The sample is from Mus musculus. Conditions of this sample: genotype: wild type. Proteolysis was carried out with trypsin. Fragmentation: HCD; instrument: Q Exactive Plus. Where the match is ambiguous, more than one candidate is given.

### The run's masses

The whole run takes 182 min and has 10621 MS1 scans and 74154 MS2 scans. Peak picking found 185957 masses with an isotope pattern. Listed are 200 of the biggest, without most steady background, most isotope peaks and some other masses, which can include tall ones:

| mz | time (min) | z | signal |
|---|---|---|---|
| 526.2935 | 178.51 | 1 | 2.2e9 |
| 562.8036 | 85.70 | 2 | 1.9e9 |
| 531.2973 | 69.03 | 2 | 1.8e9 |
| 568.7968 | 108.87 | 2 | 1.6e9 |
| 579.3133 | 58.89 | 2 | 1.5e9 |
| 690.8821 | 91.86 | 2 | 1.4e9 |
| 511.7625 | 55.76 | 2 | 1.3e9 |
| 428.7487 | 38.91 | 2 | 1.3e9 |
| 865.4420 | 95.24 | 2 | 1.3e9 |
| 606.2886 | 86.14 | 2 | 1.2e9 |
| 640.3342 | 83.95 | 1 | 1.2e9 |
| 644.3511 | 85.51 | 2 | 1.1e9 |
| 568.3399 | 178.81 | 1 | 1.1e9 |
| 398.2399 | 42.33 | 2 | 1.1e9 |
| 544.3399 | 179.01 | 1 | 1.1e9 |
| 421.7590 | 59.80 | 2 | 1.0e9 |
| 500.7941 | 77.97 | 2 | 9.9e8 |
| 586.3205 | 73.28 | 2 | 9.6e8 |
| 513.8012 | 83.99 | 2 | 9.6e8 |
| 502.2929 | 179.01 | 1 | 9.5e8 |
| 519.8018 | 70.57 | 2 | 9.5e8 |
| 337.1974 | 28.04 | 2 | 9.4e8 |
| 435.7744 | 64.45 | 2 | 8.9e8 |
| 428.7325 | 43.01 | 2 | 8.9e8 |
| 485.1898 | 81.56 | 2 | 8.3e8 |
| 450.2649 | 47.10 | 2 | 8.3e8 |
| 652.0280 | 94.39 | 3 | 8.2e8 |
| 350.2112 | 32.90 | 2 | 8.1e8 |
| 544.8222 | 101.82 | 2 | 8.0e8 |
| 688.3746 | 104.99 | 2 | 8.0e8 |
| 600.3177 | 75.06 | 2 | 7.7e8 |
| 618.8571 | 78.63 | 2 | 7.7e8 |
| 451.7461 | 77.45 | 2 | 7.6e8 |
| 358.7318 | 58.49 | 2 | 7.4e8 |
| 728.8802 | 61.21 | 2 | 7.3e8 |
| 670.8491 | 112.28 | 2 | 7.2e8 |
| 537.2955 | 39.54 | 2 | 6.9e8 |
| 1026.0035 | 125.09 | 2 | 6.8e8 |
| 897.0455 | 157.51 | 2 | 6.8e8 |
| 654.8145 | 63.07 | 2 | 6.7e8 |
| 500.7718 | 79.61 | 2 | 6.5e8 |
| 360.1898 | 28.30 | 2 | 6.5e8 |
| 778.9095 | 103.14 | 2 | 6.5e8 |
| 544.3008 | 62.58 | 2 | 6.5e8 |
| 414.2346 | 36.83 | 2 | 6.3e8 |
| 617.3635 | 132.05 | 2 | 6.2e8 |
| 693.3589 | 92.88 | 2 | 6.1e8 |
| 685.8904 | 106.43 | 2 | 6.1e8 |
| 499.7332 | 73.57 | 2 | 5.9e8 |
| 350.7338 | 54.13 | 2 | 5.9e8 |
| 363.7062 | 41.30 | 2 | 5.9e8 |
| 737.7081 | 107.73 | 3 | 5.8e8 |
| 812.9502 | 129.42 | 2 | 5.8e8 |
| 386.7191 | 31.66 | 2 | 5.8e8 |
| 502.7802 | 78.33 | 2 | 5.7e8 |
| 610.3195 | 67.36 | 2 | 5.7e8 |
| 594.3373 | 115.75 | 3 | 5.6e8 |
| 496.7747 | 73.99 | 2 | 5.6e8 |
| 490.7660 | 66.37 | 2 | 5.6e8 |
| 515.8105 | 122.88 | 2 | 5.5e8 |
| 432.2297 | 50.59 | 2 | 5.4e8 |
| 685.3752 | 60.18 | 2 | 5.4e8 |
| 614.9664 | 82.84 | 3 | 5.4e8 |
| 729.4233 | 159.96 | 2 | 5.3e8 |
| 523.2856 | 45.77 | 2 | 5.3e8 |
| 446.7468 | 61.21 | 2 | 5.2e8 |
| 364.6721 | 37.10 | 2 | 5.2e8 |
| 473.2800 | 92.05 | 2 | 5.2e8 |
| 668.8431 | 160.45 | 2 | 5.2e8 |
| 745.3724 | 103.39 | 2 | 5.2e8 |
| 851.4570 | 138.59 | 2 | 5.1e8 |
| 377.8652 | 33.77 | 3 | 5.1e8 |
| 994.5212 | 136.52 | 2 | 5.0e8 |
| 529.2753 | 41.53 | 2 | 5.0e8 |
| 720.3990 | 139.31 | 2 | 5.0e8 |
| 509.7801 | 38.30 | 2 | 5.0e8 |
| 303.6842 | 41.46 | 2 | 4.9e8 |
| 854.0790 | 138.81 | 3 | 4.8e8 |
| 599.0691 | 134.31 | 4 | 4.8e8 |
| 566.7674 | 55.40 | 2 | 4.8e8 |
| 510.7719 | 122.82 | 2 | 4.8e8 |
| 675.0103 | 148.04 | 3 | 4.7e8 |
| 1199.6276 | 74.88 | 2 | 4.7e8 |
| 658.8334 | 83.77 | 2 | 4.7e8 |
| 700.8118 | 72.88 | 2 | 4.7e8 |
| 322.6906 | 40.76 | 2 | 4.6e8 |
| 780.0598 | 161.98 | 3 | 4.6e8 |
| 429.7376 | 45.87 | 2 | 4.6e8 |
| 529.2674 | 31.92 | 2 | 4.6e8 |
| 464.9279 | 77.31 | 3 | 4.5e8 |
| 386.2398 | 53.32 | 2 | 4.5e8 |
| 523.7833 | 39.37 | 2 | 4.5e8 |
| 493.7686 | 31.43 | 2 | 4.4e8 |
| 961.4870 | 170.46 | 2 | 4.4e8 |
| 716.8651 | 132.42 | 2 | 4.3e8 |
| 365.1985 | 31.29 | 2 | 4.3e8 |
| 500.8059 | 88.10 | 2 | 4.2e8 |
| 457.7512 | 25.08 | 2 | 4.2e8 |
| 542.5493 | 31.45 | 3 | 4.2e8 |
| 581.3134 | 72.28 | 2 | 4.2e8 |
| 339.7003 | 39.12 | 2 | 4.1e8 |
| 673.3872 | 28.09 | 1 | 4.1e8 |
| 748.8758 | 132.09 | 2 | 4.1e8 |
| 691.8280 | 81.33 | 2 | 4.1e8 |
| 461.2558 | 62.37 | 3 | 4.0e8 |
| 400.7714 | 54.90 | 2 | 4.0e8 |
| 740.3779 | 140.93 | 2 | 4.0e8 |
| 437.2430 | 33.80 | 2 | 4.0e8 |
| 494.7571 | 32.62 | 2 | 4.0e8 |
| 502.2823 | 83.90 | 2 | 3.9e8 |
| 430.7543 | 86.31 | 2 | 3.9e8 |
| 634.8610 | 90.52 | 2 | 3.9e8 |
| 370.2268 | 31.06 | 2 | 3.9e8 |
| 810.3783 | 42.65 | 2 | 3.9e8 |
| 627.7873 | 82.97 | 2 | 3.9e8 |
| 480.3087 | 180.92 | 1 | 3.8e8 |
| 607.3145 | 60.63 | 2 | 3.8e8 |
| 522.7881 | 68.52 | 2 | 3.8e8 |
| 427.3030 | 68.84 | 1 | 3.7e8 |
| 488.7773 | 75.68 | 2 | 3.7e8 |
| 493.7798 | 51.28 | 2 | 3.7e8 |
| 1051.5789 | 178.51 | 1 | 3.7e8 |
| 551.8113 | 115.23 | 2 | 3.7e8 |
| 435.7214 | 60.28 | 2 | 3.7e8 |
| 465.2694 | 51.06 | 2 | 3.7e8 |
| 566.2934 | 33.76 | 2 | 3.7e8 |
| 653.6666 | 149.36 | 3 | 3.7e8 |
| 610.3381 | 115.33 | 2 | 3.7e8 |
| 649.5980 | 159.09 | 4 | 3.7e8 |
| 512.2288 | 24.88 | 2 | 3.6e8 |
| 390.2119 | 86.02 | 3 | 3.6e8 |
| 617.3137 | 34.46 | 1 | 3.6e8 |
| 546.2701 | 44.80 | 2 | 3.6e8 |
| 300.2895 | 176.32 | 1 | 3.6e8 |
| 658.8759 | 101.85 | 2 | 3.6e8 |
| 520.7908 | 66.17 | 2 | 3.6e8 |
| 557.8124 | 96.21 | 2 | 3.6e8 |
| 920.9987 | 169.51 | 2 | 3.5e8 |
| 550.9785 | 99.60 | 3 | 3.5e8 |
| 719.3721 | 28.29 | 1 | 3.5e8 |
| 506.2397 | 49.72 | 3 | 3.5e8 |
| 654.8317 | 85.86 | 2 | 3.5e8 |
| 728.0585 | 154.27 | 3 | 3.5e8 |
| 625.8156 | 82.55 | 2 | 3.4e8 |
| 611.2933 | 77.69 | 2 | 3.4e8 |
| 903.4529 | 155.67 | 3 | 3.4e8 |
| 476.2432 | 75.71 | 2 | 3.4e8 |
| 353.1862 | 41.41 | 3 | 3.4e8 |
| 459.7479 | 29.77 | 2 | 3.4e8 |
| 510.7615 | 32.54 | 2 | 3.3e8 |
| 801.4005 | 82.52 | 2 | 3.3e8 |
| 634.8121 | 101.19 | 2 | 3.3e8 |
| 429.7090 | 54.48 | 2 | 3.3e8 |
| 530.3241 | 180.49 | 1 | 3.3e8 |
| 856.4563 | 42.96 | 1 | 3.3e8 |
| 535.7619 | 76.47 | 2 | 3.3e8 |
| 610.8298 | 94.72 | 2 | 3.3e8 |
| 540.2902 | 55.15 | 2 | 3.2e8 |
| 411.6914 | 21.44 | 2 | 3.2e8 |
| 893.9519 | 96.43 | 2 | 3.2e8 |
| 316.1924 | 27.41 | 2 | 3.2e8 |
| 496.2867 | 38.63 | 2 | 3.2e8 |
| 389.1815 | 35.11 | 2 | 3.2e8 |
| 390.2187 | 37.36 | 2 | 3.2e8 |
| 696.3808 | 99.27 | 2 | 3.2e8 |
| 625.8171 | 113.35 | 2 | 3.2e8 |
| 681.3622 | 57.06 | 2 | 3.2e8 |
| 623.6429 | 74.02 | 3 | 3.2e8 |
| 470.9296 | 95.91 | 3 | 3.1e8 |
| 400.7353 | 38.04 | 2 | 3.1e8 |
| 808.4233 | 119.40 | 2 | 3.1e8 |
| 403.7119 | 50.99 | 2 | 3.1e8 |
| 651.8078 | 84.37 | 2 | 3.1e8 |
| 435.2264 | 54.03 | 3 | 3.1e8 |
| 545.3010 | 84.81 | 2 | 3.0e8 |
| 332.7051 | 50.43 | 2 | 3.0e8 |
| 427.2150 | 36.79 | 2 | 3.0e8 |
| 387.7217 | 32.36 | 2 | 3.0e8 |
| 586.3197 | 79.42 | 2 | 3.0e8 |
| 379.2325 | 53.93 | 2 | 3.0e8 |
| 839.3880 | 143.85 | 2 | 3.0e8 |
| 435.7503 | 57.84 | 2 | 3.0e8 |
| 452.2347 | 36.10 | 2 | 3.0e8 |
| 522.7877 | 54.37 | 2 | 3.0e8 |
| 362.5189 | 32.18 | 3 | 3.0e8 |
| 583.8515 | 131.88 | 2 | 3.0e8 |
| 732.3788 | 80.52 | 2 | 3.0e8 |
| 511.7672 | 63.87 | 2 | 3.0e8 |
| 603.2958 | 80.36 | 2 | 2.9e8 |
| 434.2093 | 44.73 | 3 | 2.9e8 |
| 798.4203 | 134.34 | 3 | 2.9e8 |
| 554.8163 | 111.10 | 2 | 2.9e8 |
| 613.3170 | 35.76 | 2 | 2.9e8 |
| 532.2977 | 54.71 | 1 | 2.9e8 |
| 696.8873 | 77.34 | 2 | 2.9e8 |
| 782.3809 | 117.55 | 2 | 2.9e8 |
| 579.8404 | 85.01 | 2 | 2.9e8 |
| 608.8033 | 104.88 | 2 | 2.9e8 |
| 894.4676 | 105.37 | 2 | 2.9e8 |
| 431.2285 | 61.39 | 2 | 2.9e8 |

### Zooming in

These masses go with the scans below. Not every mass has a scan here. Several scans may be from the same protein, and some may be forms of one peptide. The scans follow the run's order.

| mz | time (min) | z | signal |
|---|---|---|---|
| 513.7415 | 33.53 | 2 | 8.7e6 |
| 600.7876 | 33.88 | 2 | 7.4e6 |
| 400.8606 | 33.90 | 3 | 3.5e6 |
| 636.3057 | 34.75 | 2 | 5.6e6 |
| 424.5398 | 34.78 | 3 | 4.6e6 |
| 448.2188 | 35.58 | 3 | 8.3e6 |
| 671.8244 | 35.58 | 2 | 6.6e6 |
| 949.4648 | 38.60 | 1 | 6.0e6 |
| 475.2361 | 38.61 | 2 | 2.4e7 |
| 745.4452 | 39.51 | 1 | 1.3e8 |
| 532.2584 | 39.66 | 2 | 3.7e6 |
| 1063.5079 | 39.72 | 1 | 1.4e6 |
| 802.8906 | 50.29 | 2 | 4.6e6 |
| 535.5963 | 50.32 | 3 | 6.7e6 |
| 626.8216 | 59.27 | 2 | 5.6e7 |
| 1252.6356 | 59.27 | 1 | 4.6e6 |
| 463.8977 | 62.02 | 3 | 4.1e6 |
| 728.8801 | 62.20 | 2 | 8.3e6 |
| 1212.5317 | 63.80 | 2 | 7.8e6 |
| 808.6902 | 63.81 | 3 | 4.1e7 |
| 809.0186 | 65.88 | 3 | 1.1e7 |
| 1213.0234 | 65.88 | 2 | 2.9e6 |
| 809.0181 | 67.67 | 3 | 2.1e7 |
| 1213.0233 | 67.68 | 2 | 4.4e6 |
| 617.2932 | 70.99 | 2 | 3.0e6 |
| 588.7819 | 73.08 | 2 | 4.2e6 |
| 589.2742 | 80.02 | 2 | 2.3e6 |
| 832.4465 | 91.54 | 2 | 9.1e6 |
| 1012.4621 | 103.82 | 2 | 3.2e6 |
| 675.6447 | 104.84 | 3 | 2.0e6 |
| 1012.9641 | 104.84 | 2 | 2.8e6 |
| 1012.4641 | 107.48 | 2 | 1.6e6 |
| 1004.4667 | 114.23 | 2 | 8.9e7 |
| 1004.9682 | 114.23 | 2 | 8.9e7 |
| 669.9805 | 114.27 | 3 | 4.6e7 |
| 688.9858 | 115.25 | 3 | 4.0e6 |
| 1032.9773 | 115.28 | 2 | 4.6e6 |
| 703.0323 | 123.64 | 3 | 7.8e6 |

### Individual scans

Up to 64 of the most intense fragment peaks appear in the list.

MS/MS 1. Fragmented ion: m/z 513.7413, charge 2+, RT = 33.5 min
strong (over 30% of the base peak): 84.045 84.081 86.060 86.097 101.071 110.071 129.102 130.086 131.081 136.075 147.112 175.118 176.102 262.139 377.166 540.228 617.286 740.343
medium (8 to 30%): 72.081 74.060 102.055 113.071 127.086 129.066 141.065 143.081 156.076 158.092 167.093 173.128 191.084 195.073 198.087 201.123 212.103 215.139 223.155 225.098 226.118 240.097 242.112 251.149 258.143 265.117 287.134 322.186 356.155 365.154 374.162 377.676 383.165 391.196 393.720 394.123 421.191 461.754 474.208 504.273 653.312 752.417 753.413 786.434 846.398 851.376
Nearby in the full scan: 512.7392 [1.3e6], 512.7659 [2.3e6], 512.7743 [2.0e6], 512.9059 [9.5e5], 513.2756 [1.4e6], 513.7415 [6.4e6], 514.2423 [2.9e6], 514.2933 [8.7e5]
Peak identities: 147.11 (y1), 262.14 (y2), 377.17 (y3), 540.23 (y4), 653.31 (y5), 740.34 (y6), 287.13 (b2), 374.16 (b3), 129.10 (y1-H2O), 130.09 (y1-NH3), 851.38 (y7-NH3), 356.16 (b3-H2O), 131.08 (a1), 394.12 (internal-YDD), 74.06 (T immonium), 84.05 (Q-NH3 immonium), 84.08 (K-NH3 immonium), 86.10 (L/I immonium), 101.07 (Q immonium), 136.08 (Y immonium)
Top hit: (+57.02)-TQSIYDDK, 0.70; or another sequence or form, 0.30

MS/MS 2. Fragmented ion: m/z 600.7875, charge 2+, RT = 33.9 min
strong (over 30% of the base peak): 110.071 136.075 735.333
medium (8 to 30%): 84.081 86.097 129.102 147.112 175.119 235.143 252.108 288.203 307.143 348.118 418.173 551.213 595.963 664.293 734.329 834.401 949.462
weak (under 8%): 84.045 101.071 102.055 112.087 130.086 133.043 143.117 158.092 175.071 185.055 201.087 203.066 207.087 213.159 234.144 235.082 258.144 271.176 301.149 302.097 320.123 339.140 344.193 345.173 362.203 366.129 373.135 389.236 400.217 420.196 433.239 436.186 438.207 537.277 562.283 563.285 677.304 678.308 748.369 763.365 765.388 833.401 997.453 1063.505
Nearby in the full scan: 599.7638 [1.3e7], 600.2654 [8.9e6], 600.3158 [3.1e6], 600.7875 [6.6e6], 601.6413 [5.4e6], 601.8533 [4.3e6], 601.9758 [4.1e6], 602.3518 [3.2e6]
Peak identities: 147.11 (y1), 307.14 (y2), 436.19 (y3), 551.21 (y4), 664.29 (y5), 763.37 (y6), 949.46 (y8), 1063.51 (y9), 252.11 (b2), 339.14 (b3), 438.21 (b4), 537.28 (b5), 765.39 (b7), 129.10 (y1-H2O), 130.09 (y1-NH3), 418.17 (y3-H2O), 235.08 (b2-NH3), 420.20 (b4-H2O), 301.15 (internal-NSV), 400.22 (internal-NSVV), 84.05 (E-H2O immonium), 84.08 (K-NH3 immonium), 86.10 (L/I immonium), 102.06 (E immonium), 110.07 (H immonium), 133.04 (C(cam) immonium)
Top hit: HNSVVIDEC(+57.02)K, 0.99

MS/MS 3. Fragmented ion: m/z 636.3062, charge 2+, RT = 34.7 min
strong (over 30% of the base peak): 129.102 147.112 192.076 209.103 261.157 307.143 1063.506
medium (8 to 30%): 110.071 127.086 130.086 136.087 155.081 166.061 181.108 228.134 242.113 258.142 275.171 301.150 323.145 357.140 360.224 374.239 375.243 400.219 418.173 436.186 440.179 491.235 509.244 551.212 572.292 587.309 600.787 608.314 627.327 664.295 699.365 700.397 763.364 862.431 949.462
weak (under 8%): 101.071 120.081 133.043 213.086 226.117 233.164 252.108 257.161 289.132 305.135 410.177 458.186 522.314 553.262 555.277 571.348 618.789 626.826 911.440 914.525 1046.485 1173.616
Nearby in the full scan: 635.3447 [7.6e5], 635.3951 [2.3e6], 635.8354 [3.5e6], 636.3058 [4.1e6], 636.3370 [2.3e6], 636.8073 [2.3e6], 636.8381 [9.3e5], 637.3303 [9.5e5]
Compared with scan 2, this peptide measures about 71.04 Da heavier. Shared peaks include that scan's y1, y2, y3, y4, y5, y6, y8 and y9. Moved by the same mass: scan 2's b2 to 323.15 (b3 here), b3 to 410.18 (b4 here), b4 to 509.24 (b5 here), b5 to 608.31 (b6 here).
Peak identities: 147.11 (y1), 307.14 (y2), 436.19 (y3), 551.21 (y4), 664.30 (y5), 763.36 (y6), 862.43 (y7), 949.46 (y8), 1063.51 (y9), 600.79 (y10++), 209.10 (b2), 323.15 (b3), 410.18 (b4), 509.24 (b5), 608.31 (b6), 129.10 (y1-H2O), 130.09 (y1-NH3), 289.13 (y2-H2O), 418.17 (y3-H2O), 1046.49 (y9-NH3), 305.14 (b3-H2O), 491.24 (b5-H2O), 181.11 (a2), 252.11 (internal-HN), 301.15 (internal-NSV), 400.22 (internal-NSVV), 110.07 (H immonium), 133.04 (C(cam) immonium)
Top hit: AHNSVVIDEC(+57.02)K, 0.99

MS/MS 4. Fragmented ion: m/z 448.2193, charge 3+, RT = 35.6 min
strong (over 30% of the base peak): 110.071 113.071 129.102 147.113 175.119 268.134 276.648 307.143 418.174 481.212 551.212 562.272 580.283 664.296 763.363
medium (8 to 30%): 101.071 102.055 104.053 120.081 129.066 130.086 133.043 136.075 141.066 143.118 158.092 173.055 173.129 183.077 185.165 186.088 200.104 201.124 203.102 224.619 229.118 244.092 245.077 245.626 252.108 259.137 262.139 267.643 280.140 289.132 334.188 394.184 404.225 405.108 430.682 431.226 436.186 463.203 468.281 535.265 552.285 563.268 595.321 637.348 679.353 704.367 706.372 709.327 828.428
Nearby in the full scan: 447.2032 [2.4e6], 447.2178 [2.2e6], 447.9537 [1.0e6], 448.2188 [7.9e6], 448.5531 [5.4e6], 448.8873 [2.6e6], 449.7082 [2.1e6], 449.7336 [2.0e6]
Against scan 3, the neutral mass is about 71.04 Da heavier. The peaks in common include scan 3's y1, y2, y3, y4, y5 and y6. Shifted by that mass: scan 3's b2 to 280.14 (b3 here), b3 to 394.18 (b4 here), b4 to 481.21 (b5 here), b5 to 580.28 (b6 here), b6 to 679.35 (b7 here).
Peak identities: 147.11 (y1), 307.14 (y2), 436.19 (y3), 551.21 (y4), 664.30 (y5), 763.36 (y6), 280.14 (b3), 394.18 (b4), 481.21 (b5), 580.28 (b6), 679.35 (b7), 129.10 (y1-H2O), 130.09 (y1-NH3), 289.13 (y2-H2O), 418.17 (y3-H2O), 463.20 (b5-H2O), 562.27 (b6-H2O), 552.29 (a6), 201.12 (internal-ID-CO), 229.12 (internal-ID), 245.08 (internal-DE), 252.11 (internal-HN), 405.11 (internal-DEC(+57.02)), 102.06 (E immonium), 110.07 (H immonium), 133.04 (C(cam) immonium)
Top hit: AAHNSVVIDEC(+57.02)K, 0.99

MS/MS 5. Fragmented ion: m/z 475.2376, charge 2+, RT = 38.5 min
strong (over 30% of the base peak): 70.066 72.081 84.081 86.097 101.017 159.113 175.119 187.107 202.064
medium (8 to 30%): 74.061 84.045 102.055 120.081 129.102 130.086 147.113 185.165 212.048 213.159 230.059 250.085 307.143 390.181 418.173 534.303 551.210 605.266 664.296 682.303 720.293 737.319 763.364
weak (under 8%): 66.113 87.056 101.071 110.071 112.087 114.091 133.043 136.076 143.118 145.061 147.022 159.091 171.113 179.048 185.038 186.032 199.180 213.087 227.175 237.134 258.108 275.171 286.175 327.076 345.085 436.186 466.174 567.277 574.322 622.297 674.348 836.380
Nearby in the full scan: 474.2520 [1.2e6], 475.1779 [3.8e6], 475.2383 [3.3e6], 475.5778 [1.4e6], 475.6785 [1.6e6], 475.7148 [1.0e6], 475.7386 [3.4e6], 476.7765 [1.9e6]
Against scan 2, this peptide measures about 251.10 Da lighter. The peaks in common include scan 2's y1, y2, y3, y4, y5 and y6. Moved by the same mass: scan 2's b4 to 187.11 (b2 here), b5 to 286.18 (b3 here).
Peak identities: 147.11 (y1), 307.14 (y2), 436.19 (y3), 551.21 (y4), 664.30 (y5), 763.36 (y6), 187.11 (b2), 286.18 (b3), 129.10 (y1-H2O), 130.09 (y1-NH3), 418.17 (y3-H2O), 159.11 (a2), 185.17 (internal-VI-CO), 213.16 (internal-VI), 72.08 (V immonium), 84.05 (E-H2O immonium), 84.08 (K-NH3 immonium), 86.10 (L/I immonium), 102.06 (E immonium), 133.04 (C(cam) immonium)
Top hit: SVVIDEC(+57.02)K, 0.99

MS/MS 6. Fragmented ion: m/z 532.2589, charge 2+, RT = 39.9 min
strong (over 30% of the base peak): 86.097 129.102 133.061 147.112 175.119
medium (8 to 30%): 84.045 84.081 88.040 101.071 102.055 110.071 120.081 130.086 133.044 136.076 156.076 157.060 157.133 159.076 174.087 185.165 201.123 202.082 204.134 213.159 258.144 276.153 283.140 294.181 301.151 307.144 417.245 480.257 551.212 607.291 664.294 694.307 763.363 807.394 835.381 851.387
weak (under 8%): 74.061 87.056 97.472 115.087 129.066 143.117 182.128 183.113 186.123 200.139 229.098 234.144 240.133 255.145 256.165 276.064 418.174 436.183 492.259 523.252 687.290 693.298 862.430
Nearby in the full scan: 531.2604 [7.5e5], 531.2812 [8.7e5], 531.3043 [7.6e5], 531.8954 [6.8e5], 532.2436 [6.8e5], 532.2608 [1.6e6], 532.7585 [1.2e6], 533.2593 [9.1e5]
Relative to scan 5, this peptide measures about 114.04 Da heavier. The peaks in common include scan 5's y1, y2, y3, y4, y5 and y6. Moved by the same mass: scan 5's b2 to 301.15 (b3 here).
Peak identities: 147.11 (y1), 307.14 (y2), 436.18 (y3), 551.21 (y4), 664.29 (y5), 763.36 (y6), 862.43 (y7), 202.08 (b2), 301.15 (b3), 129.10 (y1-H2O), 130.09 (y1-NH3), 418.17 (y3-H2O), 283.14 (b3-H2O), 87.06 (a1), 174.09 (a2), 523.25 (prec-H2O++), 84.05 (E-H2O immonium), 84.08 (K-NH3 immonium), 86.10 (L/I immonium), 88.04 (D immonium), 102.06 (E immonium), 133.04 (C(cam) immonium)
Top hit: NSVVIDEC(+57.02)K, 0.99

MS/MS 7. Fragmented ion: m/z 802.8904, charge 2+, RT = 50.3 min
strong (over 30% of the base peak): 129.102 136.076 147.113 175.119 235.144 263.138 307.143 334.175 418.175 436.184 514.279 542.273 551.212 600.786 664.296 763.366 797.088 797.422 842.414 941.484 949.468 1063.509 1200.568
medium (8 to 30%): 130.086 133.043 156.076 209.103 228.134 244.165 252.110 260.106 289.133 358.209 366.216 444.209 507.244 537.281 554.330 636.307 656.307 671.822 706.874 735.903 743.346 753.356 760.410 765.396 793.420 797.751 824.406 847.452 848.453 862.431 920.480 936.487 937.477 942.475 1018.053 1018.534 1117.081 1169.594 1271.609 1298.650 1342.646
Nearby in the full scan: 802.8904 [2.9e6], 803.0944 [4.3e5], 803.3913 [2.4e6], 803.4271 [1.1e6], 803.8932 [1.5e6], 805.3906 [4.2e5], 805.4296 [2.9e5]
Relative to scan 4, the neutral mass is about 262.13 Da heavier. Recurring here: scan 4's y1, y2, y3, y4, y5 and y6. Moved by the same mass: that scan's b3 to 542.27 (b5 here), b4 to 656.31 (b6 here), b5 to 743.35 (b7 here), b6 to 842.41 (b8 here), b7 to 941.48 (b9 here).
Peak identities: 147.11 (y1), 307.14 (y2), 436.18 (y3), 551.21 (y4), 664.30 (y5), 763.37 (y6), 862.43 (y7), 949.47 (y8), 1063.51 (y9), 1200.57 (y10), 600.79 (y10++), 1271.61 (y11), 636.31 (y11++), 1342.65 (y12), 671.82 (y12++), 753.36 (y13++), 263.14 (b2), 334.18 (b3), 542.27 (b5), 656.31 (b6), 743.35 (b7), 842.41 (b8), 941.48 (b9), 1169.59 (b11), 1298.65 (b12), 129.10 (y1-H2O), 130.09 (y1-NH3), 289.13 (y2-H2O), 418.18 (y3-H2O), 824.41 (b8-H2O), 235.14 (a2), 514.28 (a5), 209.10 (internal-AH), 252.11 (internal-HN), 133.04 (C(cam) immonium), 136.08 (Y immonium)
Top hit: VYAAHNSVVIDEC(+57.02)K, 0.99

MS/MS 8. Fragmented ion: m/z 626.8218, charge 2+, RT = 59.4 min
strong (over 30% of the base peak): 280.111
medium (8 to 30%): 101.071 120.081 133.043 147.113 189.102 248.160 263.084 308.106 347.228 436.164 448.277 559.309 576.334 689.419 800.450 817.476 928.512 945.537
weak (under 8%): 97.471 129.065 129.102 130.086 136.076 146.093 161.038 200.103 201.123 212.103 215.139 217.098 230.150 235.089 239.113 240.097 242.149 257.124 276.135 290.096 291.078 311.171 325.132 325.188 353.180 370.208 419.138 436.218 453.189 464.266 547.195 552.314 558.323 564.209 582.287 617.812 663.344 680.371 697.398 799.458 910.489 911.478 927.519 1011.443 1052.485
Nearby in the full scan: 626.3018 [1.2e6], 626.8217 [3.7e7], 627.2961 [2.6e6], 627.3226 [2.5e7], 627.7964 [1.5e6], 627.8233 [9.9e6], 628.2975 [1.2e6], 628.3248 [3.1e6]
Peak identities: 147.11 (y1), 248.16 (y2), 347.23 (y3), 448.28 (y4), 576.33 (y5), 689.42 (y6), 817.48 (y7), 945.54 (y8), 308.11 (b2), 436.16 (b3), 129.10 (y1-H2O), 130.09 (y1-NH3), 230.15 (y2-H2O), 558.32 (y5-H2O), 559.31 (y5-NH3), 799.46 (y7-H2O), 800.45 (y7-NH3), 927.52 (y8-H2O), 928.51 (y8-NH3), 464.27 (y8-H2O++), 290.10 (b2-H2O), 419.14 (b3-NH3), 547.20 (b4-NH3), 133.04 (a1), 280.11 (a2), 617.81 (prec-H2O++), 201.12 (internal-TV), 242.15 (internal-QI), 257.12 (internal-QQ), 276.14 (internal-FQ), 370.21 (internal-QQI), 101.07 (Q immonium), 120.08 (F immonium)
Top hit: C(+57.02)FQQIQTVTK, 0.99

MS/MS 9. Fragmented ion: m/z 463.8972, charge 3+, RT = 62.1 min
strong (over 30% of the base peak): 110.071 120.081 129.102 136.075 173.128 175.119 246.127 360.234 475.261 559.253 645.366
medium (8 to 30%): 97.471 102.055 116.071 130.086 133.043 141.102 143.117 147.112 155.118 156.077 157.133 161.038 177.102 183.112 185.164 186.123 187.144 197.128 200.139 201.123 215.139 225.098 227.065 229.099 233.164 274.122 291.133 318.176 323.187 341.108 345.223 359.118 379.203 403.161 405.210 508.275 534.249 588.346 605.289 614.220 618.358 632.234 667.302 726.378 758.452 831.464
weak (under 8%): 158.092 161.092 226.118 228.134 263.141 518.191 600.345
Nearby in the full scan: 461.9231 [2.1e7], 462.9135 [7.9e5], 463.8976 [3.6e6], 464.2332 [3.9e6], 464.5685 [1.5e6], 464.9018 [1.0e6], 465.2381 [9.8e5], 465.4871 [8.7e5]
Peak identities: 175.12 (y1), 360.23 (y2), 475.26 (y3), 588.35 (y4), 645.37 (y5), 323.19 (y5++), 758.45 (y6), 274.12 (b2), 403.16 (b3), 518.19 (b4), 632.23 (b5), 158.09 (y1-NH3), 614.22 (b5-H2O), 133.04 (a1), 246.13 (a2), 341.11 (internal-EDN-H2O), 359.12 (internal-EDN), 102.06 (E immonium)
Top hit: C(+57.02)LEDNLGIDK(+57.02)R, 0.90

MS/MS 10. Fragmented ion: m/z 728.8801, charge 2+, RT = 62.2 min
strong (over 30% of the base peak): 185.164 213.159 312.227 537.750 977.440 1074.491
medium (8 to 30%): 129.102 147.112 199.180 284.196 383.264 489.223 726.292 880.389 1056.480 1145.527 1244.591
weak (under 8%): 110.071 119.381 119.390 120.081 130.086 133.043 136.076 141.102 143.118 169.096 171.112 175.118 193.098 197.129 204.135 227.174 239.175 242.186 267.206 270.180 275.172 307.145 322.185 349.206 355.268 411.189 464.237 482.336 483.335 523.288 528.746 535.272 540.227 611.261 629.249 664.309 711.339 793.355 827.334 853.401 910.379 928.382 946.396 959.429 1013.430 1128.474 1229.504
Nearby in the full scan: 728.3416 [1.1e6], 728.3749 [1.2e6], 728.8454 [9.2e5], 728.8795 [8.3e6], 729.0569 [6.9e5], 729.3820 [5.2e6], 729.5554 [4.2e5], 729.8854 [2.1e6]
Peak identities: 147.11 (y1), 349.21 (y3), 464.24 (y4), 535.27 (y5), 664.31 (y6), 793.36 (y7), 880.39 (y8), 977.44 (y9), 489.22 (y9++), 1074.49 (y10), 537.75 (y10++), 1145.53 (y11), 1244.59 (y12), 213.16 (b2), 312.23 (b3), 383.26 (b4), 129.10 (y1-H2O), 130.09 (y1-NH3), 959.43 (y9-H2O), 1056.48 (y10-H2O), 528.75 (y10-H2O++), 185.16 (a2), 355.27 (a4), 141.10 (internal-AP-CO), 143.12 (internal-VA-CO), 169.10 (internal-AP), 171.11 (internal-VA), 284.20 (internal-LVA), 411.19 (internal-PPSE), 540.23 (internal-PPSEE), 611.26 (internal-PPSEEA)
Top hit: VLVAPPSEEAN(+0.98)TTK, 0.99

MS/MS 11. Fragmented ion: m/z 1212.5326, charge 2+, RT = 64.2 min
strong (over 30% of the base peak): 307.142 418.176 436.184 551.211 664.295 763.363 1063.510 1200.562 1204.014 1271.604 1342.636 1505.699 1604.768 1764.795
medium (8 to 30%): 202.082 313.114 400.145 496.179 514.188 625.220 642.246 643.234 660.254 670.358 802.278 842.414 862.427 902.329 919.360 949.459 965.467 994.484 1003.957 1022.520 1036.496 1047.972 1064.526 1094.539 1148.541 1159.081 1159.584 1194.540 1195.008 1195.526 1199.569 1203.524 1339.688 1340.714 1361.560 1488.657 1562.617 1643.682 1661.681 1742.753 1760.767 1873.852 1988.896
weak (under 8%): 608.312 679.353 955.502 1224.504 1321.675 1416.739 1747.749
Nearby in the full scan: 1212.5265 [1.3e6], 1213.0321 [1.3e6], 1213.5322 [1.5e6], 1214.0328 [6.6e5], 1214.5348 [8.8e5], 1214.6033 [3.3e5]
Relative to scan 7, the neutral mass is about 819.28 Da heavier. Recurring here: that scan's y5, y6, y7, y8, y9, y10, y11 and y12. Moved by the same mass: that scan's b5 to 1361.56 (b12 here), b7 to 1562.62 (b14 here), b8 to 1661.68 (b15 here), b9 to 1760.77 (b16 here), b11 to 1988.90 (b18 here).
Peak identities: 307.14 (y2), 436.18 (y3), 551.21 (y4), 664.30 (y5), 763.36 (y6), 862.43 (y7), 949.46 (y8), 1063.51 (y9), 1200.56 (y10), 1271.60 (y11), 1342.64 (y12), 1505.70 (y13), 1604.77 (y14), 1764.80 (y15), 1003.96 (y17++), 660.25 (b6), 919.36 (b8), 1224.50 (b11), 1361.56 (b12), 1562.62 (b14), 1661.68 (b15), 1760.77 (b16), 1873.85 (b17), 1988.90 (b18), 418.18 (y3-H2O), 1488.66 (y13-NH3), 1747.75 (y15-NH3), 313.11 (b3-H2O), 400.15 (b4-H2O), 514.19 (b5-H2O), 642.25 (b6-H2O), 643.23 (b6-NH3), 802.28 (b7-H2O), 902.33 (b8-NH3), 1643.68 (b15-H2O), 1742.75 (b16-H2O), 1203.52 (prec-H2O++), 1204.01 (prec-NH3++), 202.08 (internal-SN)
Top hit: ESNSNQC(+57.02)VYAAHNSVVIDEC(+57.02)K, 0.99

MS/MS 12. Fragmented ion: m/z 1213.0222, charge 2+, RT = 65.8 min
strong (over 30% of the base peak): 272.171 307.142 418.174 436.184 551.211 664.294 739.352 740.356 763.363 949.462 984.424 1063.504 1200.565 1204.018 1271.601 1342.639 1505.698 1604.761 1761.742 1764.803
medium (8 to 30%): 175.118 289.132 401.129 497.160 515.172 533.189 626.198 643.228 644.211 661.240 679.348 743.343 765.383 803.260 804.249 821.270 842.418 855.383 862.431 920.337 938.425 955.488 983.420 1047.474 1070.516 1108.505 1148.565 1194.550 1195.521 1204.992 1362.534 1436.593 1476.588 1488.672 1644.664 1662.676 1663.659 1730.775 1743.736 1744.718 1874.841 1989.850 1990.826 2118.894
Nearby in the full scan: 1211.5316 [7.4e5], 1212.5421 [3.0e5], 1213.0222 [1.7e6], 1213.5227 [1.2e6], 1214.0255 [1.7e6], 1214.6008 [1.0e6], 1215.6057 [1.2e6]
Compared with scan 11, this peptide measures about 0.98 Da heavier. The peaks in common include scan 11's y8, y9, y10, y11, y12, y13, y14 and y15. Shifted by that mass: that scan's b6 to 661.24, b8 to 920.34, b12 to 1362.53, b15 to 1662.68, b16 to 1761.74.
Peak identities: 307.14 (y2), 436.18 (y3), 551.21 (y4), 664.29 (y5), 763.36 (y6), 862.43 (y7), 949.46 (y8), 1063.50 (y9), 1200.57 (y10), 1271.60 (y11), 1342.64 (y12), 1505.70 (y13), 1604.76 (y14), 1764.80 (y15), 1047.47 (y18++), 661.24 (b6), 821.27 (b7), 920.34 (b8), 1362.53 (b12), 1476.59 (b13), 1662.68 (b15), 1761.74 (b16), 1874.84 (b17), 1989.85 (b18), 2118.89 (b19), 289.13 (y2-H2O), 418.17 (y3-H2O), 1488.67 (y13-NH3), 938.43 (y16-NH3++), 401.13 (b4-H2O), 515.17 (b5-H2O), 643.23 (b6-H2O), 644.21 (b6-NH3), 803.26 (b7-H2O), 804.25 (b7-NH3), 1644.66 (b15-H2O), 1743.74 (b16-H2O), 1744.72 (b16-NH3), 1204.02 (prec-H2O++)
Top hit: ESN(+0.98)SNQC(+57.02)VYAAHNSVVIDEC(+57.02)K, 0.90

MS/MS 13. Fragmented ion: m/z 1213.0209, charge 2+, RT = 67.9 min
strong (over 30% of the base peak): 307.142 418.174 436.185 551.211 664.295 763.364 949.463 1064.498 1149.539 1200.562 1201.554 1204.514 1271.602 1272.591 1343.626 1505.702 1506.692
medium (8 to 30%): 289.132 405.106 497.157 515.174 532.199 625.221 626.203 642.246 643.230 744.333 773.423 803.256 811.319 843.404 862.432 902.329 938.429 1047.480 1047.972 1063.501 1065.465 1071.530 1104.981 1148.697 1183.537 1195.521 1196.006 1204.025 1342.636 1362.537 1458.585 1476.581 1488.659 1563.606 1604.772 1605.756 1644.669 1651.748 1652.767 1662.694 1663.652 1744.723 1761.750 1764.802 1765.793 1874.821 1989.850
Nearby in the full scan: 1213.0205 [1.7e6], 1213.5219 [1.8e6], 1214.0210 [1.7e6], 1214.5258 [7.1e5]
Peak identities: 307.14 (y2), 436.19 (y3), 551.21 (y4), 664.30 (y5), 763.36 (y6), 862.43 (y7), 949.46 (y8), 1063.50 (y9), 1200.56 (y10), 1271.60 (y11), 1342.64 (y12), 1505.70 (y13), 1604.77 (y14), 1764.80 (y15), 1047.48 (y18++), 1104.98 (y19++), 1362.54 (b12), 1476.58 (b13), 1563.61 (b14), 1662.69 (b15), 1761.75 (b16), 1874.82 (b17), 1989.85 (b18), 289.13 (y2-H2O), 418.17 (y3-H2O), 1183.54 (y10-NH3), 1488.66 (y13-NH3), 938.43 (y16-NH3++), 515.17 (b5-H2O), 643.23 (b6-H2O), 803.26 (b7-H2O), 902.33 (b8-H2O), 1644.67 (b15-H2O), 1744.72 (b16-NH3), 1204.03 (prec-H2O++), 1204.51 (prec-NH3++), 405.11 (internal-DEC(+57.02)), 1765.79 (y15 13C)
Top hit: ESN(+0.98)SNQC(+57.02)VYAAHNSVVIDEC(+57.02)K, 0.25; or ESNSNQ(+0.98)C(+57.02)VYAAHNSVVIDEC(+57.02)K, 0.25; or ESNSNQC(+57.02)VYAAHN(+0.98)SVVIDEC(+57.02)K, 0.25; or ESNSN(+0.98)QC(+57.02)VYAAHNSVVIDEC(+57.02)K, 0.20
The fragments leave the site open.

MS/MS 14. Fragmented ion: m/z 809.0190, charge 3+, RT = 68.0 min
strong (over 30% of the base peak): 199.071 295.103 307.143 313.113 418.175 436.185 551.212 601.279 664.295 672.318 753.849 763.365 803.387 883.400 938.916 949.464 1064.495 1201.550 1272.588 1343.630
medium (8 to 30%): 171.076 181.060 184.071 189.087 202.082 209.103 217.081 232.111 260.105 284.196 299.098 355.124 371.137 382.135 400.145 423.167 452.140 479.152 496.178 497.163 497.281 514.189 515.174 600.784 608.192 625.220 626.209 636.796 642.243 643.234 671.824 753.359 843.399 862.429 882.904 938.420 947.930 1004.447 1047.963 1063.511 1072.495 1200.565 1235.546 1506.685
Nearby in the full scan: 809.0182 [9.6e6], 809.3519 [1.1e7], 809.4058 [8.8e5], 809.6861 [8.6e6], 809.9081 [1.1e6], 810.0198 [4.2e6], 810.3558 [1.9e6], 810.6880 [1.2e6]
Same neutral mass as scan 12, in a different charge state, but 2 min later. A modification may sit on another residue here, which would move the fragments between the two sites. Recurring here: scan 12's y2, y3, y4, y5, y6, y7 and y8.
Peak identities: 307.14 (y2), 436.19 (y3), 551.21 (y4), 664.30 (y5), 763.37 (y6), 862.43 (y7), 949.46 (y8), 1064.50 (y9), 1201.55 (y10), 601.28 (y10++), 1272.59 (y11), 636.80 (y11++), 1343.63 (y12), 672.32 (y12++), 1506.69 (y13), 753.85 (y13++), 803.39 (y14++), 883.40 (y15++), 1004.45 (y17++), 1047.96 (y18++), 217.08 (b2), 418.18 (y3-H2O), 938.42 (y16-H2O++), 938.92 (y16-NH3++), 199.07 (b2-H2O), 313.11 (b3-H2O), 400.15 (b4-H2O), 514.19 (b5-H2O), 515.17 (b5-NH3), 642.24 (b6-H2O), 643.23 (b6-NH3), 189.09 (a2), 184.07 (internal-SN-H2O), 202.08 (internal-SN), 209.10 (internal-AH), 232.11 (internal-C(+57.02)V-CO), 260.11 (internal-C(+57.02)V), 423.17 (internal-C(+57.02)VY)
Top hit: ESNSNQC(+57.02)VYAAHN(+0.98)SVVIDEC(+57.02)K, 0.98

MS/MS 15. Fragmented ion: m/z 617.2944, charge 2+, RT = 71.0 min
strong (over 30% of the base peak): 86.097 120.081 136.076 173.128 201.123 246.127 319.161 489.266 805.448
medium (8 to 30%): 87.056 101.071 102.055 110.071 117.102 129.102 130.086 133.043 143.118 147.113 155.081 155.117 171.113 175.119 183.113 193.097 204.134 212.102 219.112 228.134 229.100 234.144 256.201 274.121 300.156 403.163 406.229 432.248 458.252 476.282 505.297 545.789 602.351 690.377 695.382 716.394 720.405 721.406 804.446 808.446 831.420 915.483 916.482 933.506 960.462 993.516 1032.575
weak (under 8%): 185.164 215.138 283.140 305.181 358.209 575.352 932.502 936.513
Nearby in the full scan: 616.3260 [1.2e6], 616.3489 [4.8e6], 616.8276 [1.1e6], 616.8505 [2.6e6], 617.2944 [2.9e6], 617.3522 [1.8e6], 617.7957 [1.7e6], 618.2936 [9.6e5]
Compared with scan 9, the neutral mass is about 156.10 Da lighter. The peaks in common include that scan's b2 and b3. Shifted by that mass: that scan's y3 to 319.16 (y2 here), y4 to 432.25 (y3 here), y5 to 489.27 (y4 here), y6 to 602.35 (y5 here).
Peak identities: 147.11 (y1), 319.16 (y2), 432.25 (y3), 489.27 (y4), 602.35 (y5), 716.39 (y6), 831.42 (y7), 960.46 (y8), 274.12 (b2), 403.16 (b3), 129.10 (y1-H2O), 130.09 (y1-NH3), 133.04 (a1), 246.13 (a2), 86.10 (L/I immonium), 87.06 (N immonium), 102.06 (E immonium)
Top hit: C(+57.02)LEDNLGID(+57.02)K, 0.75; or another sequence or form, 0.25

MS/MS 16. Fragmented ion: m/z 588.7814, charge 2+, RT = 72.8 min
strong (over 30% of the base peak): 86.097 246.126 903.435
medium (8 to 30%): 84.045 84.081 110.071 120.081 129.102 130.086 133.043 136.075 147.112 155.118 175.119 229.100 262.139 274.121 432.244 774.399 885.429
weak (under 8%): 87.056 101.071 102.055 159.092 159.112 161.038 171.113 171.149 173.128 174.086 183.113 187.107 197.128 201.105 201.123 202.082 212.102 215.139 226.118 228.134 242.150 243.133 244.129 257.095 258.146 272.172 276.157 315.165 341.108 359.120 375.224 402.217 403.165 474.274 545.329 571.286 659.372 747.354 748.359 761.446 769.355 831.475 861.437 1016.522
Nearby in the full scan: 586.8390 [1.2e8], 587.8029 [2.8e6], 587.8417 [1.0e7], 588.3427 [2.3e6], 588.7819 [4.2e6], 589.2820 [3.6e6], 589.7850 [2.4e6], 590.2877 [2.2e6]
Compared with scan 9, the neutral mass is about 213.12 Da lighter. The peaks in common include scan 9's b2 and b3. Shifted by that mass: that scan's y2 to 147.11 (y1 here), y3 to 262.14 (y2 here), y4 to 375.22 (y3 here), y5 to 432.24 (y4 here), y6 to 545.33 (y5 here).
Peak identities: 147.11 (y1), 262.14 (y2), 375.22 (y3), 432.24 (y4), 545.33 (y5), 659.37 (y6), 774.40 (y7), 903.44 (y8), 1016.52 (y9), 274.12 (b2), 403.17 (b3), 129.10 (y1-H2O), 130.09 (y1-NH3), 244.13 (y2-H2O), 885.43 (y8-H2O), 133.04 (a1), 246.13 (a2), 171.11 (internal-LG), 215.14 (internal-LE-CO), 228.13 (internal-NL), 243.13 (internal-LE), 341.11 (internal-EDN-H2O), 359.12 (internal-EDN), 84.05 (E-H2O immonium), 84.08 (K-NH3 immonium), 86.10 (L/I immonium), 87.06 (N immonium), 102.06 (E immonium)
Top hit: C(+57.02)LEDNLGIDK, 0.99

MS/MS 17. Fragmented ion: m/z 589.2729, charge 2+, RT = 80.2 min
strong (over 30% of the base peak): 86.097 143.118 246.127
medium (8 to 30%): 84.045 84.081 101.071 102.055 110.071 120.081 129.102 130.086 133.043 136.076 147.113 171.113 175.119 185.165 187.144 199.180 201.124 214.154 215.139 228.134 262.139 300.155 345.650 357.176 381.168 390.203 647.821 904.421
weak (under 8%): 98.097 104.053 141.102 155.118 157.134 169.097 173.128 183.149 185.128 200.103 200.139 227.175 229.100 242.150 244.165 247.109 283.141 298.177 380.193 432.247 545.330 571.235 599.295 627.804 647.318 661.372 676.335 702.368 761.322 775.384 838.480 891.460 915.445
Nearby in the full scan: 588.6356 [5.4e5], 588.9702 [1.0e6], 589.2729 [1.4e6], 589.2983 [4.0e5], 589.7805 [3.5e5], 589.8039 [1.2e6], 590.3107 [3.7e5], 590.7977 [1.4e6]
Relative to scan 16, this peptide measures about 0.98 Da heavier. Recurring here: scan 16's y1, y2, y4 and y5. Shifted by that mass: scan 16's y7 to 775.38, y8 to 904.42.
Peak identities: 147.11 (y1), 262.14 (y2), 432.25 (y4), 545.33 (y5), 775.38 (y7), 904.42 (y8), 129.10 (y1-H2O), 130.09 (y1-NH3), 133.04 (a1), 246.13 (a2), 84.05 (E-H2O immonium), 84.08 (K-NH3 immonium), 86.10 (L/I immonium), 102.06 (E immonium)
Top hit: C(+57.02)LEDN(+0.98)LGIDK, 0.85; or another sequence or form, 0.15

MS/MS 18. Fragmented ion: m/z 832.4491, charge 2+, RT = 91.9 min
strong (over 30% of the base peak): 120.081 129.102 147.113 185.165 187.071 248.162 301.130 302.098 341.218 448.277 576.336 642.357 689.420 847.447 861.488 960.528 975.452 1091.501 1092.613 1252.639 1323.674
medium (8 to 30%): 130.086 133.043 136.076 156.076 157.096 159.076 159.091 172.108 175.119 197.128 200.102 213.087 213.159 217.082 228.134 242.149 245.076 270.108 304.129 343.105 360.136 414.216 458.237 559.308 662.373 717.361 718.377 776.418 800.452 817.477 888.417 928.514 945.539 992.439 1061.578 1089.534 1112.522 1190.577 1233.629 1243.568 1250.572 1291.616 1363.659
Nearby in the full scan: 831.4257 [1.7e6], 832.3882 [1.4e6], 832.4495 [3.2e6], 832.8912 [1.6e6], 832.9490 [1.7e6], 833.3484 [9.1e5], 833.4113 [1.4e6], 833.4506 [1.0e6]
Compared with scan 8, the neutral mass is about 411.25 Da heavier. The peaks in common include that scan's y1, y2, y4, y5, y6, y7 and y8.
Peak identities: 147.11 (y1), 248.16 (y2), 448.28 (y4), 576.34 (y5), 689.42 (y6), 817.48 (y7), 945.54 (y8), 1092.61 (y9), 1252.64 (y10), 1323.67 (y11), 213.16 (b2), 341.22 (b3), 129.10 (y1-H2O), 130.09 (y1-NH3), 559.31 (y5-NH3), 800.45 (y7-NH3), 928.51 (y8-NH3), 717.36 (y12-H2O++), 185.17 (a2), 360.14 (internal-QAC(+57.02)), 120.08 (F immonium), 133.04 (C(cam) immonium)
Top hit: LVQAC(+57.02)FQQIQTVTK, 0.99

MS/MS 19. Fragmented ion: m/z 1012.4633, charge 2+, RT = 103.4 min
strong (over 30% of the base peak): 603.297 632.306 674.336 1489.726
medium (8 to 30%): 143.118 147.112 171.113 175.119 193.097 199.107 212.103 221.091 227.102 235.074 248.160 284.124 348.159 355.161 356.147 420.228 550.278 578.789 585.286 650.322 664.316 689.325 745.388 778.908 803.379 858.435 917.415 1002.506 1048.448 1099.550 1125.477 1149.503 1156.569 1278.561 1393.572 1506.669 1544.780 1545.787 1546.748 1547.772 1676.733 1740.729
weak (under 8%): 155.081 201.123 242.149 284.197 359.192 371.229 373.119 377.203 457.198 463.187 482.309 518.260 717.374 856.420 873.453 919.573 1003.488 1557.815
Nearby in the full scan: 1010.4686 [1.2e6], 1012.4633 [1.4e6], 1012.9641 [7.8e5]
Peak identities: 147.11 (y1), 248.16 (y2), 377.20 (y3), 603.30 (y5), 674.34 (y6), 803.38 (y7), 917.42 (y8), 1048.45 (y9), 1149.50 (y10), 1278.56 (y11), 1393.57 (y12), 1506.67 (y13), 1740.73 (y15), 171.11 (b2), 284.20 (b3), 371.23 (b4), 518.26 (b5), 359.19 (y3-H2O), 585.29 (y5-H2O), 1676.73 (y15-CH4SO), 143.12 (a2), 348.16 (internal-ISM(+15.99)), 356.15 (internal-PEE), 463.19 (internal-SM(+15.99)LN(+0.98))
Top hit: AVISM(+15.99)LN(+0.98)ETMNEAPEETK, 0.98

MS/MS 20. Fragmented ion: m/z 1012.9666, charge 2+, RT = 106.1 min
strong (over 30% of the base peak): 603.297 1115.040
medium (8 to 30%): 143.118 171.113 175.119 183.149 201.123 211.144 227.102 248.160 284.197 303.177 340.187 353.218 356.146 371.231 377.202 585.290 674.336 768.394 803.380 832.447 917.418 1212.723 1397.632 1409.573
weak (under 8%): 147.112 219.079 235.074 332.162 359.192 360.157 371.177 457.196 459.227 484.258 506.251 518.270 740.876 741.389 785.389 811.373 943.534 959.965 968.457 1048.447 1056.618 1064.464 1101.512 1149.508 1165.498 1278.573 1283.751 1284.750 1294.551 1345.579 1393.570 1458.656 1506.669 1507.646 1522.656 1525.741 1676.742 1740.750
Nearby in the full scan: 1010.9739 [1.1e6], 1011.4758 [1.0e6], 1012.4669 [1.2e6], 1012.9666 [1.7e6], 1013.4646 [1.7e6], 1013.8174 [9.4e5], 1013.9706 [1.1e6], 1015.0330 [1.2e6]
Peak identities: 147.11 (y1), 248.16 (y2), 377.20 (y3), 506.25 (y4), 603.30 (y5), 674.34 (y6), 803.38 (y7), 917.42 (y8), 1048.45 (y9), 1149.51 (y10), 1278.57 (y11), 1393.57 (y12), 1506.67 (y13), 1740.75 (y15), 171.11 (b2), 284.20 (b3), 371.23 (b4), 518.27 (b5), 359.19 (y3-H2O), 585.29 (y5-H2O), 353.22 (b4-H2O), 143.12 (a2), 201.12 (internal-IS), 227.10 (internal-PE), 235.07 (internal-SM(+15.99)), 356.15 (internal-PEE), 457.20 (internal-PEET)
Top hit: AVISM(+15.99)LN(+0.98)ETMNEAPEETK with an M+1 precursor, 0.90

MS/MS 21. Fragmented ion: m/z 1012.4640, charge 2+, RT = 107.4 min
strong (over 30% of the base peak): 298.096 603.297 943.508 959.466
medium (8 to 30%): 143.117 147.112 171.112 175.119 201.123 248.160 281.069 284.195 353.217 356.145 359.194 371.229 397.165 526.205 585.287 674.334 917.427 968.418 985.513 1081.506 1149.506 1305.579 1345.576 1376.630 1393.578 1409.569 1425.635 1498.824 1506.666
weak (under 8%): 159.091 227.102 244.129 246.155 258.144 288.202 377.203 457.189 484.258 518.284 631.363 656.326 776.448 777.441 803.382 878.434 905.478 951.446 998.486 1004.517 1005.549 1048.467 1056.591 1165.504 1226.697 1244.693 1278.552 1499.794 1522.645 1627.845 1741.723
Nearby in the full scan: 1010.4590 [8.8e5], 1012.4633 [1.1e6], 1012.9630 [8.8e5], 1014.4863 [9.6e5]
Same precursor as scan 19, but 4 min later. Shared peaks include that scan's y6, y7, y8, y9, y10, y11, y12 and y13.
Peak identities: 147.11 (y1), 248.16 (y2), 377.20 (y3), 603.30 (y5), 674.33 (y6), 803.38 (y7), 917.43 (y8), 1048.47 (y9), 1149.51 (y10), 1278.55 (y11), 1393.58 (y12), 1506.67 (y13), 171.11 (b2), 284.20 (b3), 371.23 (b4), 359.19 (y3-H2O), 585.29 (y5-H2O), 656.33 (y6-H2O), 353.22 (b4-H2O), 143.12 (a2), 201.12 (internal-IS), 227.10 (internal-PE), 356.15 (internal-PEE), 457.19 (internal-PEET)
Top hit: AVISM(+15.99)LN(+0.98)ETMNEAPEETK, 0.80; or AVISMLN(+0.98)ETM(+15.99)NEAPEETK, 0.20
The fragments leave the site open.

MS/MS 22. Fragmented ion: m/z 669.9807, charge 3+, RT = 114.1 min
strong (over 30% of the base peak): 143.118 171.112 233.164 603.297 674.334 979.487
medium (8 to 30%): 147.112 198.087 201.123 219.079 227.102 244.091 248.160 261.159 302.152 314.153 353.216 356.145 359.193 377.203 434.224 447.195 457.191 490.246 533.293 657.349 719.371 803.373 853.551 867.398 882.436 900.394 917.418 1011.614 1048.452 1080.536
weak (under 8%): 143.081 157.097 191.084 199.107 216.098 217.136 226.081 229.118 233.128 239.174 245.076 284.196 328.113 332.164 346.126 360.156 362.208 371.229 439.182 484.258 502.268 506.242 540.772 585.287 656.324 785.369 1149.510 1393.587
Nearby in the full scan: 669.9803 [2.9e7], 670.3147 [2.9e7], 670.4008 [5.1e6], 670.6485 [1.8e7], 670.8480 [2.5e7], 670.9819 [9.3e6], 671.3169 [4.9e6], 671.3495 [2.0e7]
Against scan 19, the neutral mass is about 15.99 Da lighter. The peaks in common include that scan's y3, y5, y6, y7, y8, y9, y10 and y12. Shifted by that mass: that scan's b5 to 502.27.
Peak identities: 147.11 (y1), 248.16 (y2), 377.20 (y3), 506.24 (y4), 603.30 (y5), 302.15 (y5++), 674.33 (y6), 803.37 (y7), 917.42 (y8), 1048.45 (y9), 1149.51 (y10), 1393.59 (y12), 171.11 (b2), 284.20 (b3), 371.23 (b4), 502.27 (b5), 359.19 (y3-H2O), 585.29 (y5-H2O), 656.32 (y6-H2O), 785.37 (y7-H2O), 900.39 (y8-NH3), 353.22 (b4-H2O), 484.26 (b5-H2O), 143.12 (a2), 191.08 (internal-SM-CO), 199.11 (internal-PE-CO), 201.12 (internal-IS), 216.10 (internal-NE-CO), 219.08 (internal-SM), 226.08 (internal-NE-H2O), 227.10 (internal-PE), 229.12 (internal-LN(+0.98)), 244.09 (internal-NE), 245.08 (internal-N(+0.98)E), 314.15 (internal-ISM-H2O), 328.11 (internal-N(+0.98)ET-H2O), 332.16 (internal-ISM), 346.13 (internal-N(+0.98)ET), 356.15 (internal-PEE), 360.16 (internal-MLN(+0.98)), 457.19 (internal-PEET)
Top hit: AVISMLN(+0.98)ETMNEAPEETK, 0.90

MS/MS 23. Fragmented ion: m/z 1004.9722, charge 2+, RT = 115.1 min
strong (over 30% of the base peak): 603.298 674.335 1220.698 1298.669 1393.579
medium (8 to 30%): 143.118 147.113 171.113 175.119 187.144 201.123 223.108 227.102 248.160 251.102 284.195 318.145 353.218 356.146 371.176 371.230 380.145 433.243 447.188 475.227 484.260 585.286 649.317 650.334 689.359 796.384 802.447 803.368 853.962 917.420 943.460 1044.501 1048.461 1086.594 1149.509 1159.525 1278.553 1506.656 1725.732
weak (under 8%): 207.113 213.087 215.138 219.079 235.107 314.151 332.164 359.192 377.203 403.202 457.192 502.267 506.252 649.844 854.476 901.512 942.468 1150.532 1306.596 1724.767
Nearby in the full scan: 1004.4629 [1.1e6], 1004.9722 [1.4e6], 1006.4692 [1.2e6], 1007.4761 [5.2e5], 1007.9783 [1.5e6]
Peak identities: 147.11 (y1), 248.16 (y2), 377.20 (y3), 603.30 (y5), 674.34 (y6), 917.42 (y8), 1048.46 (y9), 1149.51 (y10), 1278.55 (y11), 1393.58 (y12), 1506.66 (y13), 171.11 (b2), 284.20 (b3), 371.23 (b4), 502.27 (b5), 359.19 (y3-H2O), 585.29 (y5-H2O), 353.22 (b4-H2O), 484.26 (b5-H2O), 942.47 (b9-H2O), 143.12 (a2), 201.12 (internal-IS), 219.08 (internal-SM), 227.10 (internal-PE), 314.15 (internal-ISM-H2O), 332.16 (internal-ISM), 356.15 (internal-PEE), 447.19 (internal-SMLN(+0.98)), 457.19 (internal-PEET)
Top hit: AVISMLN(+0.98)ETMNEAPEETK with an M+1 precursor, 0.90

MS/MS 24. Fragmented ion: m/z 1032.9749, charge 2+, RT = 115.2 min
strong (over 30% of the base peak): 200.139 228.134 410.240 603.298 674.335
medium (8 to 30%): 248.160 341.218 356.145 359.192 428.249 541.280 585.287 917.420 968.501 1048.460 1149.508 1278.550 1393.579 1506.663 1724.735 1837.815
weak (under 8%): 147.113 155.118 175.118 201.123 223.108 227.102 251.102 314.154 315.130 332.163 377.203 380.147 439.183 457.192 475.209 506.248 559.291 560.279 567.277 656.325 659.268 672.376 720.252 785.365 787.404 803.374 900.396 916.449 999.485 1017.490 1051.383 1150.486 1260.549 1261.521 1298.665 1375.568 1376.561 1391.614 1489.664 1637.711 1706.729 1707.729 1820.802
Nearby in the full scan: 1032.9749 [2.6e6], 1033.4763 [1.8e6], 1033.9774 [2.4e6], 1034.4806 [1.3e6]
Relative to scan 19, the neutral mass is about 41.02 Da heavier. The peaks in common include that scan's y3, y5, y6, y7, y8, y9, y10 and y11.
Peak identities: 147.11 (y1), 248.16 (y2), 377.20 (y3), 506.25 (y4), 603.30 (y5), 674.34 (y6), 803.37 (y7), 917.42 (y8), 1048.46 (y9), 1149.51 (y10), 1278.55 (y11), 560.28 (b5), 787.40 (b7), 916.45 (b8), 1017.49 (b9), 1391.61 (b12), 359.19 (y3-H2O), 585.29 (y5-H2O), 656.33 (y6-H2O), 785.37 (y7-H2O), 900.40 (y8-NH3), 1260.55 (y11-H2O), 1261.52 (y11-NH3), 1375.57 (y12-NH3), 999.49 (b9-H2O), 315.13 (internal-NEA), 356.15 (internal-PEE), 457.19 (internal-PEET), 1376.56 (y12-NH3 13C)
Top hit: (+42.01)-AVISM(+15.99)LNETMNEAPEETK, 0.85; or another sequence or form, 0.15

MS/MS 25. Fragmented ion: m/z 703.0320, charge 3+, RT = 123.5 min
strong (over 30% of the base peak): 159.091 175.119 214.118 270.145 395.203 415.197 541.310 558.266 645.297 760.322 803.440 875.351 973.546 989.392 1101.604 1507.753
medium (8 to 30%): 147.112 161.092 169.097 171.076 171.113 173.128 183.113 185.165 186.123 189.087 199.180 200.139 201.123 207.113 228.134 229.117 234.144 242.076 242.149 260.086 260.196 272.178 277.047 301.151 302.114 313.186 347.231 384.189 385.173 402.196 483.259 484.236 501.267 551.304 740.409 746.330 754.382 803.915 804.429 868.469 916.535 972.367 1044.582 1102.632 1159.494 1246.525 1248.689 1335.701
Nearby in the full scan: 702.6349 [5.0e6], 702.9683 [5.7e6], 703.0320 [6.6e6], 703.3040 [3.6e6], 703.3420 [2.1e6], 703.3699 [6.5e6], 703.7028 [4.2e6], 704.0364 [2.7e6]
Peak identities: 147.11 (y1), 234.14 (y2), 347.23 (y3), 541.31 (y4), 803.44 (y6), 973.55 (y8), 1044.58 (y9), 1101.60 (y10), 551.30 (y10++), 1335.70 (y12), 1507.75 (y14), 754.38 (y14++), 803.92 (y15++), 189.09 (b2), 402.20 (b4), 501.27 (b5), 171.08 (b2-H2O), 270.15 (b3-H2O), 384.19 (b4-H2O), 385.17 (b4-NH3), 483.26 (b5-H2O), 484.24 (b5-NH3), 161.09 (a2), 242.08 (internal-GDS-H2O), 242.15 (internal-AGI), 260.09 (internal-GDS), 301.15 (internal-SVN), 313.19 (internal-VNV), 395.20 (internal-H(+57.02)LS), 558.27 (internal-YH(+57.02)LS)
Top hit: TSVNVVGDSFGAGIVYH(+57.02)LSK, 0.90

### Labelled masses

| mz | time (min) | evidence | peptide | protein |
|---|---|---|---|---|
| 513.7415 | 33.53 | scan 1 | (+57.02)-TQSIYDDK (uncertain) | Slc1a2, if the peptide is right |
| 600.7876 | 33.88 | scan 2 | HNSVVIDEC(+57.02)K | Slc1a2 |
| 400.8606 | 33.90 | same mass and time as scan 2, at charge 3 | HNSVVIDEC(+57.02)K | Slc1a2 |
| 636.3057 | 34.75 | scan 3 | AHNSVVIDEC(+57.02)K | Slc1a2 |
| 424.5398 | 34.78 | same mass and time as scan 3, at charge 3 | AHNSVVIDEC(+57.02)K | Slc1a2 |
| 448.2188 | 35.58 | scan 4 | AAHNSVVIDEC(+57.02)K | Slc1a2 |
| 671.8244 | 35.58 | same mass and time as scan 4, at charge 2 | AAHNSVVIDEC(+57.02)K | Slc1a2 |
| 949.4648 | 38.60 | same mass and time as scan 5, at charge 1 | SVVIDEC(+57.02)K | Slc1a2 |
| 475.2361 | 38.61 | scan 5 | SVVIDEC(+57.02)K | Slc1a2 |
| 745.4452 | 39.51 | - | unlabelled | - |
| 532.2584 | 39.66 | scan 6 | NSVVIDEC(+57.02)K | Slc1a2 |
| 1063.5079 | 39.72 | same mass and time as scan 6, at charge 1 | NSVVIDEC(+57.02)K | Slc1a2 |
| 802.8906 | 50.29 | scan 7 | VYAAHNSVVIDEC(+57.02)K | Slc1a2 |
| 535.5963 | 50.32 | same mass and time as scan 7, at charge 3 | VYAAHNSVVIDEC(+57.02)K | Slc1a2 |
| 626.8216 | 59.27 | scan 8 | C(+57.02)FQQIQTVTK | Slc1a2 |
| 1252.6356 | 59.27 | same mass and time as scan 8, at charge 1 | C(+57.02)FQQIQTVTK | Slc1a2 |
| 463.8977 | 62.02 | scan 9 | C(+57.02)LEDNLGIDK(+57.02)R | Slc1a2 |
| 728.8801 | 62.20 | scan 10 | VLVAPPSEEAN(+0.98)TTK | Slc1a2 |
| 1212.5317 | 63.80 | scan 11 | ESNSNQC(+57.02)VYAAHNSVVIDEC(+57.02)K | Slc1a2 |
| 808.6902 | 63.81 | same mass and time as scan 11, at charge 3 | ESNSNQC(+57.02)VYAAHNSVVIDEC(+57.02)K | Slc1a2 |
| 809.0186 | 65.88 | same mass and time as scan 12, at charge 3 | ESN(+0.98)SNQC(+57.02)VYAAHNSVVIDEC(+57.02)K | Slc1a2 |
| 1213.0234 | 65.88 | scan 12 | ESN(+0.98)SNQC(+57.02)VYAAHNSVVIDEC(+57.02)K | Slc1a2 |
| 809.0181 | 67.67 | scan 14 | ESNSNQC(+57.02)VYAAHN(+0.98)SVVIDEC(+57.02)K | Slc1a2 |
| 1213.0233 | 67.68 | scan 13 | ESN(+0.98)SNQC(+57.02)VYAAHNSVVIDEC(+57.02)K (site uncertain) | Slc1a2 |
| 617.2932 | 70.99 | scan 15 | C(+57.02)LEDNLGID(+57.02)K (uncertain) | Slc1a2, if the peptide is right |
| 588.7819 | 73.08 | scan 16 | C(+57.02)LEDNLGIDK | Slc1a2 |
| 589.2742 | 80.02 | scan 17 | C(+57.02)LEDN(+0.98)LGIDK | Slc1a2 |
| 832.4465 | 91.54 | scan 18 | LVQAC(+57.02)FQQIQTVTK | Slc1a2 |
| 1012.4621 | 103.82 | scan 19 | AVISM(+15.99)LN(+0.98)ETMNEAPEETK | Slc1a2 |
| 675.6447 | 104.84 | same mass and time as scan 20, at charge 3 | AVISM(+15.99)LN(+0.98)ETMNEAPEETK with an M+1 precursor | Slc1a2 |
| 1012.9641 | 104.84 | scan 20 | AVISM(+15.99)LN(+0.98)ETMNEAPEETK with an M+1 precursor | Slc1a2 |
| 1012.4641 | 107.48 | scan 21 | AVISM(+15.99)LN(+0.98)ETMNEAPEETK (site uncertain) | Slc1a2 |
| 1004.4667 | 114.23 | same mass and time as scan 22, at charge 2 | AVISMLN(+0.98)ETMNEAPEETK | Slc1a2 |
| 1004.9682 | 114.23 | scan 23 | AVISMLN(+0.98)ETMNEAPEETK with an M+1 precursor | Slc1a2 |
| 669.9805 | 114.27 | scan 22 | AVISMLN(+0.98)ETMNEAPEETK | Slc1a2 |
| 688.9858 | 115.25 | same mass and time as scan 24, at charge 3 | (+42.01)-AVISM(+15.99)LNETMNEAPEETK | Slc1a2 |
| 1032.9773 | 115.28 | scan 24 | (+42.01)-AVISM(+15.99)LNETMNEAPEETK | Slc1a2 |
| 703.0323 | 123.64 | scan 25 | TSVNVVGDSFGAGIVYH(+57.02)LSK | Slc1a2 |

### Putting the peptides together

- Scans 2, 3, 4, 5, 6, 7, 8, 9, 10, 11, 12, 13, 14, 16, 17, 18, 19, 20, 21, 22, 23, 24 and 25: 14 peptides of Excitatory amino acid transporter 2 (Slc1a2, P43006). These scans cover residues 180-193, 195-226, 373-383, 478-497 and 529-549 of its 572 residues. Scans 1 and 15 may belong here too.